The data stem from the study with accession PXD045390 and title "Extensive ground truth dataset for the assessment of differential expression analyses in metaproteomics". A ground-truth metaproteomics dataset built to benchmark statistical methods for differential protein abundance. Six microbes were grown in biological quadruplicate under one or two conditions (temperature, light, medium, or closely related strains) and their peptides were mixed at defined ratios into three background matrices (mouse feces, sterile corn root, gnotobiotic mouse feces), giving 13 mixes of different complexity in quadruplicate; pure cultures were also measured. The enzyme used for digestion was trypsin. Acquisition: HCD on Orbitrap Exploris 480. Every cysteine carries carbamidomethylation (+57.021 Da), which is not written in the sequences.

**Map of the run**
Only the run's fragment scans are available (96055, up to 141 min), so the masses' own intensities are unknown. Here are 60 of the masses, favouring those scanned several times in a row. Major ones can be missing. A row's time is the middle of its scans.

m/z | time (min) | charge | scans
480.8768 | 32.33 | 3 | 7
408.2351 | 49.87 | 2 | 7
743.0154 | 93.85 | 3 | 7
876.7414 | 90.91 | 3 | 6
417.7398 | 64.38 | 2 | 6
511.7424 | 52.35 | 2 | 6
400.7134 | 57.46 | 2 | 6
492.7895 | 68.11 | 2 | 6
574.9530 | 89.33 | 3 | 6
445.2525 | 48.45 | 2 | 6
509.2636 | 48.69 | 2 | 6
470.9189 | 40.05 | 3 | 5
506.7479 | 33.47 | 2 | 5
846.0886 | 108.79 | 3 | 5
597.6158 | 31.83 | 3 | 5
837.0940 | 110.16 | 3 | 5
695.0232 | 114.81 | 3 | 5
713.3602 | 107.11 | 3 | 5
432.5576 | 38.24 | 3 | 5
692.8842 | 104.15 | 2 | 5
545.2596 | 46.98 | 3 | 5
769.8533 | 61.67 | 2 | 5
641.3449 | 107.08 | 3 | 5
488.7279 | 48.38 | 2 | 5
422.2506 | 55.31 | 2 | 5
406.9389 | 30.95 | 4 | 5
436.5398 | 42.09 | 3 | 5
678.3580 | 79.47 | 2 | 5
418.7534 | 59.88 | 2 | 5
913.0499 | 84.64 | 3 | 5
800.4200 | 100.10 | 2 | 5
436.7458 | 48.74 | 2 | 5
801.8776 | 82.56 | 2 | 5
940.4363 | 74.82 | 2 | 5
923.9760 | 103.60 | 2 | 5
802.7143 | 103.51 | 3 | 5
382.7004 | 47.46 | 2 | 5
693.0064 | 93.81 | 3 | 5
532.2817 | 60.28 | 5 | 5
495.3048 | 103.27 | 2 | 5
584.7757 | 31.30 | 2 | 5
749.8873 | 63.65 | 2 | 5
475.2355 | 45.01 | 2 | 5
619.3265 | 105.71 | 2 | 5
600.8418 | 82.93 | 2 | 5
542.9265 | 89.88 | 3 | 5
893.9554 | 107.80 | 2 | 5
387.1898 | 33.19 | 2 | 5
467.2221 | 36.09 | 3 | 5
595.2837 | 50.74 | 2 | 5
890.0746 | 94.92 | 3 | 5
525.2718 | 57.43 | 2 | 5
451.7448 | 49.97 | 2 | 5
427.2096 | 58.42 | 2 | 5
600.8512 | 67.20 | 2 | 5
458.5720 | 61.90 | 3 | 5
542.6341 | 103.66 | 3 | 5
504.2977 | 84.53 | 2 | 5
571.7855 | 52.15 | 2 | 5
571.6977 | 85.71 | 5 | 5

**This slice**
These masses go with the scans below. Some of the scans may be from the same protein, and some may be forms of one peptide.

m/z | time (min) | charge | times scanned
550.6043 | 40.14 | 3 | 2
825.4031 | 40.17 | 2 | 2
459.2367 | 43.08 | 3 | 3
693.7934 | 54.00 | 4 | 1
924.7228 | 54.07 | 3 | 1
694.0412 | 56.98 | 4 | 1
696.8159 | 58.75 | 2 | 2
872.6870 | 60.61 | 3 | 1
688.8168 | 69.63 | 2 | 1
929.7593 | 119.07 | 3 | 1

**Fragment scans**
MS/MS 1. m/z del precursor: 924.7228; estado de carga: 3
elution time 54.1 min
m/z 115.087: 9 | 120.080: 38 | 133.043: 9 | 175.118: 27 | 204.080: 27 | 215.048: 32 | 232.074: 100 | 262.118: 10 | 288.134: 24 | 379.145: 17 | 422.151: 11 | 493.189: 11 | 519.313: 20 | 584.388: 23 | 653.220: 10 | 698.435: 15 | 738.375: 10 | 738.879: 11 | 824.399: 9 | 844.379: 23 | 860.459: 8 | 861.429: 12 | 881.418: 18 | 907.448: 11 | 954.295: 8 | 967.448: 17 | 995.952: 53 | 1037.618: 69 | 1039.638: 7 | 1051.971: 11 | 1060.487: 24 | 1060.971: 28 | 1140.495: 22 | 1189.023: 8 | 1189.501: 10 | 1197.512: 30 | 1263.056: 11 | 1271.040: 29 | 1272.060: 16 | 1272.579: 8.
Suggested sequence: ACFNCEGGDNGDCYDPNKNPALKR
Assignment confidence: 0.99
Source protein: Vitamin B12-dependent ribonucleotide reductase (RL1945, Q1MHX2, Rhizobium johnstonii)
Peak labels: b2 (232.07) | y9 (1037.62) | y18^2 (995.95) | imm(F) (120.08) | y21^2 (1197.51) | y22^2 (1271.04) | y1 (175.12) | a2 (204.08) | y19^2 (1060.49) | y5 (584.39) | y20^2 (1140.50) | y9^2 (519.31) | y15^2 (881.42) | y17^2 (967.45) | b3 (379.15) | y6 (698.44) | y12^2 M+1 (738.88) | b4 (493.19) | y19-NH3^2 (1051.97) | int. CFN (422.15) | b5 (653.22) | y12^2 (738.38) | int. FN (262.12) | imm(C(cam)) (133.04) | y14^2 (824.40) | y21-NH3^2 (1189.02)

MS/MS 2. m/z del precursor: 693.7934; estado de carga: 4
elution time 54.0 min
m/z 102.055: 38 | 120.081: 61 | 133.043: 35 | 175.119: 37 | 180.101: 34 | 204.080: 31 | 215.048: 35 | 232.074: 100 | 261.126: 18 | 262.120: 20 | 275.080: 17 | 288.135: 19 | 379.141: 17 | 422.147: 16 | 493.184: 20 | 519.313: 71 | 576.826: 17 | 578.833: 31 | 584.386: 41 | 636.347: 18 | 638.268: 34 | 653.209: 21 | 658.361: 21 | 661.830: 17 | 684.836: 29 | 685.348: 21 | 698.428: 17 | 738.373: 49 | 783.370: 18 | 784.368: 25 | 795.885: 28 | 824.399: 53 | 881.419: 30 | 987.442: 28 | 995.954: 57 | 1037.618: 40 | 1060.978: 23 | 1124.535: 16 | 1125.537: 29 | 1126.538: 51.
The same neutral mass as scan 1, in a different charge state and at about the same time. Shared peaks include scan 1's y5, y6, y9, y9^2, y12^2, y14^2, y15^2 and y18^2.
Suggested sequence: ACFNCEGGDNGDCYDPNKNPALKR
Assignment confidence: 0.99
Source protein: Vitamin B12-dependent ribonucleotide reductase (RL1945, Q1MHX2, Rhizobium johnstonii)
Peak labels: b2 (232.07) | y9^2 (519.31) | imm(F) (120.08) | y18^2 (995.95) | y14^2 (824.40) | y12^2 (738.37) | y5 (584.39) | y9 (1037.62) | imm(E) (102.06) | y1 (175.12) | imm(C(cam)) (133.04) | a2 (204.08) | y15^2 (881.42) | y18-NH3^2 (987.44) | y13^2 (795.89) | y11^2 (658.36) | b5 (653.21) | int. FN (262.12) | b4 (493.18) | b3 (379.14) | y10^2 (576.83) | y6 (698.43) | int. NC (275.08) | int. CFN (422.15)

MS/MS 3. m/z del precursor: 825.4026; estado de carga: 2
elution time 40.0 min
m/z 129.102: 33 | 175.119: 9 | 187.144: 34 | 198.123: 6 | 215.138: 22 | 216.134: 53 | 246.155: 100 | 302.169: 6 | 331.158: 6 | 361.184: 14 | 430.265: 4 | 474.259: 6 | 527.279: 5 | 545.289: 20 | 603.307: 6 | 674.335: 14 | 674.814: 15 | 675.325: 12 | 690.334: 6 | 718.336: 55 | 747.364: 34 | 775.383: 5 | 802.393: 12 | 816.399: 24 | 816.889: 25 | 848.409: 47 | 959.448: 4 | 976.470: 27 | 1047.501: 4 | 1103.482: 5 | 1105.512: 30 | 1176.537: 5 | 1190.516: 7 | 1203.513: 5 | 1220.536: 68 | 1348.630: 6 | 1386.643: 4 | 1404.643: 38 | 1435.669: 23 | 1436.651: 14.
Suggested sequence: TLSKDEQTGSEIDAR
Assignment confidence: 0.99
Source protein: Vitamin B12-dependent ribonucleotide reductase (RL1945, Q1MHX2, Rhizobium johnstonii)
Peak labels: y2 (246.16) | y11 (1220.54) | y13^2 (718.34) | int. SK (216.13) | y8 (848.41) | b13 (1404.64) | y7 (747.36) | a2 (187.14) | y10 (1105.51) | y9 (976.47) | prec-NH3^2 (816.89) | prec-H2O^2 (816.40) | y13 (1435.67) | b2 (215.14) | b5 (545.29) | y12^2 (674.81) | y3 (361.18) | b6 (674.34) | b7 (802.39) | y1 (175.12) | b3 (302.17) | y12 (1348.63) | int. SK-H2O (198.12) | int. SKD (331.16) | y6 (690.33) | y4 (474.26) | y5 (603.31) | b11 (1176.54) | b5-H2O (527.28) | y11-NH3 (1203.51) | b10 (1047.50) | b13-H2O (1386.64) | y9-NH3 (959.45) | b4 (430.27)

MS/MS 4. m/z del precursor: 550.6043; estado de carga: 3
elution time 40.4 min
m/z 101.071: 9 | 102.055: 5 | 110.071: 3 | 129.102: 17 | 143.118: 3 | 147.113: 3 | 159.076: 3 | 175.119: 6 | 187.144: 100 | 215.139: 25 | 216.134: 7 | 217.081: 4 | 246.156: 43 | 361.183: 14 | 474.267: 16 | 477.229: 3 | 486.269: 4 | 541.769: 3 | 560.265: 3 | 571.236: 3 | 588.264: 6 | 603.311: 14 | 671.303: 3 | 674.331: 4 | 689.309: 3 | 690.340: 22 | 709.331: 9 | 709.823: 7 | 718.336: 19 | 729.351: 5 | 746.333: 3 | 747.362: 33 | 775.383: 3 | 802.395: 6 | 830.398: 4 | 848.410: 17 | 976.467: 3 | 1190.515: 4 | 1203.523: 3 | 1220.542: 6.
The same neutral mass as scan 3, at another charge and at about the same time. Shared peaks include that scan's y4, y5, y6, y7, y8, y9, y11 and y13^2.
Suggested sequence: TLSKDEQTGSEIDAR
Assignment confidence: 0.99
Source protein: Vitamin B12-dependent ribonucleotide reductase (RL1945, Q1MHX2, Rhizobium johnstonii)
Peak labels: a2 (187.14) | y2 (246.16) | y7 (747.36) | b2 (215.14) | y6 (690.34) | y13^2 (718.34) | y8 (848.41) | y4 (474.27) | y5 (603.31) | y3 (361.18) | imm(Q) (101.07) | y13-H2O^2 (709.33) | int. SK (216.13) | y13-NH3^2 (709.82) | y11 (1220.54) | b7 (802.40) | y1 (175.12) | imm(E) (102.06) | y7-H2O (729.35) | b6 (674.33) | int. SE (217.08) | y8-H2O (830.40) | y9 (976.47) | int. TG (159.08)

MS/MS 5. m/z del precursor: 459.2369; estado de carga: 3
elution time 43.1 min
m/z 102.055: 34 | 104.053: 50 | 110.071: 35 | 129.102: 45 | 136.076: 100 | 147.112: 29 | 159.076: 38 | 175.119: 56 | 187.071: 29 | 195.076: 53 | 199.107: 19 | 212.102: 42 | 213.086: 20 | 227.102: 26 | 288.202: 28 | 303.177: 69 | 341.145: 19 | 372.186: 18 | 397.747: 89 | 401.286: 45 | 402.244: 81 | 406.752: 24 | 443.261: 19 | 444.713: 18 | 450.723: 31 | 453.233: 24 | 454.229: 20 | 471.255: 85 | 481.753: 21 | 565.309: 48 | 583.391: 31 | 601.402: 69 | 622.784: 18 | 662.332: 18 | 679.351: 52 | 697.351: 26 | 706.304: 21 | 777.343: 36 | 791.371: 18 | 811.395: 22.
Suggested sequence: KDQVPENYVQR
Assignment confidence: 0.99
Source protein: Vitamin B12-dependent ribonucleotide reductase (RL1945, Q1MHX2, Rhizobium johnstonii)
Peak labels: imm(Y) (136.08) | b4 (471.26) | y3 (402.24) | y2 (303.18) | y1 (175.12) | y5 (679.35) | y4 (565.31) | imm(E) (102.06) | b6 (697.35) | b2-NH3 (227.10) | b7 (811.40) | b4-NH3 (454.23) | a4 (443.26) | int. PEN (341.15) | y6-NH3 (791.37) | y7-NH3^2 (444.71) | b3 (372.19)

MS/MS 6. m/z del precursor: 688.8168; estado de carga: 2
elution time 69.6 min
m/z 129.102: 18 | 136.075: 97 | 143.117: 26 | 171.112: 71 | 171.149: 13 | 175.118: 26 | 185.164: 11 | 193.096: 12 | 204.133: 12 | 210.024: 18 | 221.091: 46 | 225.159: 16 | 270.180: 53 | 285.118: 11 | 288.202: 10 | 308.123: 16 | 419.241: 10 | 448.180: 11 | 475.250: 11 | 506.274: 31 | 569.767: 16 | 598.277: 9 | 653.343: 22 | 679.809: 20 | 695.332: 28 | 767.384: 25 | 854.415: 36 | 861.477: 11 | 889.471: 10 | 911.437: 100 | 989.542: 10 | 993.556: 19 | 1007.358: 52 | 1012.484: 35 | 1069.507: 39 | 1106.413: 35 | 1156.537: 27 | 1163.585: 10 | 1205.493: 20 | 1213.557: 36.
Suggested sequence: YGSGTGSNFSMLR
Assignment confidence: 0.99
Source protein: Vitamin B12-dependent ribonucleotide reductase (RL1945, Q1MHX2, Rhizobium johnstonii)
Peak labels: y8 (911.44) | imm(Y) (136.08) | b2 (221.09) | y10 (1069.51) | y12 (1213.56) | y7 (854.42) | y9 (1012.48) | y4 (506.27) | y11 (1156.54) | y1 (175.12) | y6 (767.38) | y5 (653.34) | prec-H2O^2 (679.81) | b3 (308.12) | y11-H2O^2 (569.77) | a2 (193.10) | b5-H2O (448.18) | y2 (288.20) | y3 (419.24) | y12-H2O^2 (598.28)

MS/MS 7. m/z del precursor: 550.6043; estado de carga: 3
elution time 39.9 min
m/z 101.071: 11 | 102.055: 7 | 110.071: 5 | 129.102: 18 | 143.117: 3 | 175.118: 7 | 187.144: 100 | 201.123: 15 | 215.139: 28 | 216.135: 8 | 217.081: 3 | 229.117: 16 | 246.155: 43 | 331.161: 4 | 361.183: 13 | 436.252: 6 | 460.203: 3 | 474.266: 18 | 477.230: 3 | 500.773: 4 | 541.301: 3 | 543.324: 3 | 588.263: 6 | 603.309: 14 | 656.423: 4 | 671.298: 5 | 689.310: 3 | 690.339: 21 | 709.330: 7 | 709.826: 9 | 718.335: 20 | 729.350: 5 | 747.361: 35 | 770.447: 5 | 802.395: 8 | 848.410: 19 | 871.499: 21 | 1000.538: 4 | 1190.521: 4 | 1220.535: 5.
Same precursor as scan 4 and at about the same time. Shared peaks include that scan's y3, y4, y5, y6, y7, y8, y11 and y13^2.
Suggested sequence: TLSKDEQTGSEIDAR
Assignment confidence: 0.99
Source protein: Vitamin B12-dependent ribonucleotide reductase (RL1945, Q1MHX2, Rhizobium johnstonii)
Peak labels: a2 (187.14) | y2 (246.16) | y7 (747.36) | b2 (215.14) | y6 (690.34) | y13^2 (718.34) | y8 (848.41) | y4 (474.27) | int. ID (229.12) | int. LS (201.12) | y5 (603.31) | y3 (361.18) | imm(Q) (101.07) | y13-NH3^2 (709.83) | int. SK (216.14) | b7 (802.40) | y13-H2O^2 (709.33) | imm(E) (102.06) | y1 (175.12) | y7-H2O (729.35) | y11 (1220.54) | int. SKD (331.16) | int. SE (217.08) | int. SKDE (460.20)

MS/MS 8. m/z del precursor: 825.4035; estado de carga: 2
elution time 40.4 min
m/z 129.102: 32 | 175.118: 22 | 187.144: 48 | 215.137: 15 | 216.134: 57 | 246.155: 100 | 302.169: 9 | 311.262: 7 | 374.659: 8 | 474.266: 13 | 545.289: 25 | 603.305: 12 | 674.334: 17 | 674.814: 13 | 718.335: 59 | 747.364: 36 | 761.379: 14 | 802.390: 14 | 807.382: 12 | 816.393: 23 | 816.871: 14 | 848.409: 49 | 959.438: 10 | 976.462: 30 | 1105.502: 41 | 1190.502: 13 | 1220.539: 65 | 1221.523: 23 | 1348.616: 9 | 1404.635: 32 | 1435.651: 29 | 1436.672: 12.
The same neutral mass as scan 4, in a different charge state and at about the same time. Shared peaks include that scan's y2, y4, y5, y7, y8, y9, y11 and y13^2.
Suggested sequence: TLSKDEQTGSEIDAR
Assignment confidence: 0.99
Source protein: Vitamin B12-dependent ribonucleotide reductase (RL1945, Q1MHX2, Rhizobium johnstonii)
Peak labels: y2 (246.16) | y11 (1220.54) | y13^2 (718.34) | int. SK (216.13) | y8 (848.41) | a2 (187.14) | y10 (1105.50) | y7 (747.36) | b13 (1404.64) | y9 (976.46) | y13 (1435.65) | b5 (545.29) | prec-H2O^2 (816.39) | y1 (175.12) | b6 (674.33) | b2 (215.14) | prec-NH3^2 (816.87) | b7 (802.39) | y4 (474.27) | y12^2 (674.81) | y5 (603.31) | y9-NH3 (959.44) | y12 (1348.62) | b3 (302.17)

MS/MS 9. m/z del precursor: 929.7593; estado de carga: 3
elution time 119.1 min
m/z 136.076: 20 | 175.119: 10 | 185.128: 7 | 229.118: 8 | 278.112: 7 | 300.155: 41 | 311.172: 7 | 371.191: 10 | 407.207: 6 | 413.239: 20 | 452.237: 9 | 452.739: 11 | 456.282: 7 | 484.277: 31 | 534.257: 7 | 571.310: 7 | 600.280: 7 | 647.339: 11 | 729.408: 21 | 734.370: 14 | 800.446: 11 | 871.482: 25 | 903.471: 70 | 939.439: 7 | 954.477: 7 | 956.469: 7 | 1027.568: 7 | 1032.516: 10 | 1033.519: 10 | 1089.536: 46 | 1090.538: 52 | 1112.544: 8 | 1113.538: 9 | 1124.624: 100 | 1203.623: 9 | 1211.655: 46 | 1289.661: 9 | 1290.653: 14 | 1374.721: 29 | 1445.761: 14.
Suggested sequence: no peptide assigned

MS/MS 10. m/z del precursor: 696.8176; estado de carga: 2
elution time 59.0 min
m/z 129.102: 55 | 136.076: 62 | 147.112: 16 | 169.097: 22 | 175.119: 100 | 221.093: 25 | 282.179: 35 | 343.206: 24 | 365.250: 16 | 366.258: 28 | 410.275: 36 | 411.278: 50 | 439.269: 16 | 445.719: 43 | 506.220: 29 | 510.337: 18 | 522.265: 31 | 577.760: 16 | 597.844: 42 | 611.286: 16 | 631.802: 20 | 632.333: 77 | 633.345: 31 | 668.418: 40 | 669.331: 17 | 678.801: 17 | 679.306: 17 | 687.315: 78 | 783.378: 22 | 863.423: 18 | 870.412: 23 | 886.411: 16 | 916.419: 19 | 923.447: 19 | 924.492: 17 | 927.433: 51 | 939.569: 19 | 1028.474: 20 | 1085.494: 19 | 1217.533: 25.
Compared with scan 6, the neutral mass is about 16.00 Da heavier. Recurring here: that scan's b2 and y1. Shifted by that mass: scan 6's y4 to 522.27, y5 to 669.33, y6 to 783.38, y7 to 870.41, y8 to 927.43.
Suggested sequence: YGSGTGSNFSM[+15.9949]LR
Assignment confidence: 0.99
Source protein: Vitamin B12-dependent ribonucleotide reductase (RL1945, Q1MHX2, Rhizobium johnstonii)
Peak labels: y1 (175.12) | imm(Y) (136.08) | y8 (927.43) | y4 (522.27) | y9-NH3^2 (506.22) | b2 (221.09) | y7 (870.41) | y6 (783.38) | y9 (1028.47) | y10 (1085.49) | y5 (669.33) | y11-H2O^2 (577.76)

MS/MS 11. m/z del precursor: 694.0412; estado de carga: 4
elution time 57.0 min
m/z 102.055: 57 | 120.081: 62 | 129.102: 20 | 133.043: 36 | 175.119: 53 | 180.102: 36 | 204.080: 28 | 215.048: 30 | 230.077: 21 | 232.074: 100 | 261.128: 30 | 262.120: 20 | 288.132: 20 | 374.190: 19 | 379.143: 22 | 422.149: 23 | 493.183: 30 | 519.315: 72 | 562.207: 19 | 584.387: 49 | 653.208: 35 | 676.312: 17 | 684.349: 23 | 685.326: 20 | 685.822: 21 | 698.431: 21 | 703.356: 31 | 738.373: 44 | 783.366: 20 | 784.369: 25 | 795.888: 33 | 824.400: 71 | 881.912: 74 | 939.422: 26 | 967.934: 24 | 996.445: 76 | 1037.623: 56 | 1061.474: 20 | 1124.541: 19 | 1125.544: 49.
Suggested sequence: ACFNCEGGDDGDCYDPNKNPALKR
Assignment confidence: 0.99
Source protein: Vitamin B12-dependent ribonucleotide reductase (RL1945, Q1MHX2, Rhizobium johnstonii) (or a close relative)
Peak labels: b2 (232.07) | y18^2 (996.45) | y15^2 (881.91) | y9^2 (519.32) | y14^2 (824.40) | imm(F) (120.08) | imm(E) (102.06) | y9 (1037.62) | y1 (175.12) | y5 (584.39) | y12^2 (738.37) | imm(C(cam)) (133.04) | b5 (653.21) | y13^2 (795.89) | b4 (493.18) | a2 (204.08) | y16^2 (939.42) | y17^2 (967.93) | int. CFN (422.15) | b3 (379.14) | y6 (698.43) | int. GGD (230.08) | int. FN (262.12)

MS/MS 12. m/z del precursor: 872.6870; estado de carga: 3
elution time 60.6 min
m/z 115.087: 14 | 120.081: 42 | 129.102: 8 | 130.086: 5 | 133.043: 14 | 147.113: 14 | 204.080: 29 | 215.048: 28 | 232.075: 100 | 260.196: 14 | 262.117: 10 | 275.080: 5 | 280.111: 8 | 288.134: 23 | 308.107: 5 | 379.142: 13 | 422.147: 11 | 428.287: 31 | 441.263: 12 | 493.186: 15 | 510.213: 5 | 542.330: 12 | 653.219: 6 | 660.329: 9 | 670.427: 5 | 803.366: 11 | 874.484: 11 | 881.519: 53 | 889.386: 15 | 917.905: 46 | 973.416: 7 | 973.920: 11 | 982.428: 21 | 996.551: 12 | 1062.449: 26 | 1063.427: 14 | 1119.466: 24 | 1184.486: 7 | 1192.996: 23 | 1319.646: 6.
Relative to scan 2, this peptide measures about 156.11 Da lighter. The peaks in common include that scan's b2, b3, b4 and b5. Moved by the same mass, divided by the ion's charge: that scan's y5 to 428.29 (y4 here), y6 to 542.33 (y5 here), y9 to 881.52 (y8 here), y9^2 to 441.26 (y8^2 here), y12^2 to 660.33 (y11^2 here).
Suggested sequence: ACFNCEGGDNGDCYDPNKNPALK
Assignment confidence: 0.99
Source protein: Vitamin B12-dependent ribonucleotide reductase (RL1945, Q1MHX2, Rhizobium johnstonii)
Peak labels: b2 (232.08) | y8 (881.52) | y17^2 (917.91) | imm(F) (120.08) | y4 (428.29) | a2 (204.08) | y19^2 (1062.45) | y20^2 (1119.47) | y21^2 (1193.00) | y18^2 (982.43) | b4 (493.19) | y16^2 (889.39) | y2 (260.20) | y1 (147.11) | imm(C(cam)) (133.04) | b3 (379.14) | y9 (996.55) | y8^2 (441.26) | y5 (542.33) | y14^2 (803.37) | int. CFN (422.15) | y18-NH3^2 (973.92) | int. FN (262.12) | y11^2 (660.33) | int. CF-CO (280.11) | y1-H2O (129.10) | y18-H2O^2 (973.42) | y21-NH3^2 (1184.49) | b5 (653.22) | y11 (1319.65) | int. CF (308.11) | y1-NH3 (130.09) | int. NC (275.08) | y6 (670.43)

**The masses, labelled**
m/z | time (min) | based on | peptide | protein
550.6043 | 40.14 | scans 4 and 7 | TLSKDEQTGSEIDAR | Vitamin B12-dependent ribonucleotide reductase (Q1MHX2)
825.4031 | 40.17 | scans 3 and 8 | TLSKDEQTGSEIDAR | Vitamin B12-dependent ribonucleotide reductase (Q1MHX2)
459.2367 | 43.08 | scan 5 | KDQVPENYVQR | Vitamin B12-dependent ribonucleotide reductase (Q1MHX2)
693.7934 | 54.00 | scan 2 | ACFNCEGGDNGDCYDPNKNPALKR | Vitamin B12-dependent ribonucleotide reductase (Q1MHX2)
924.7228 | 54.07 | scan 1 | ACFNCEGGDNGDCYDPNKNPALKR | Vitamin B12-dependent ribonucleotide reductase (Q1MHX2)
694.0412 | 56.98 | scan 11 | ACFNCEGGDDGDCYDPNKNPALKR | Vitamin B12-dependent ribonucleotide reductase (Q1MHX2) (or a close relative)
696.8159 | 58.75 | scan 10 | YGSGTGSNFSM[+15.9949]LR | Vitamin B12-dependent ribonucleotide reductase (Q1MHX2)
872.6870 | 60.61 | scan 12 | ACFNCEGGDNGDCYDPNKNPALK | Vitamin B12-dependent ribonucleotide reductase (Q1MHX2)
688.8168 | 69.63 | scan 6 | YGSGTGSNFSMLR | Vitamin B12-dependent ribonucleotide reductase (Q1MHX2)
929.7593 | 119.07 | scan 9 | unknown | -

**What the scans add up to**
- Scans 1, 2, 3, 4, 5, 6, 7, 8, 10, 11 and 12: 6 peptides of Vitamin B12-dependent ribonucleotide reductase (RL1945, Q1MHX2, Rhizobium johnstonii). These scans cover residues 93-107, 227-239, 324-347 and 354-364 of its 1271 residues. 1 of the peptides could also come from a close relative.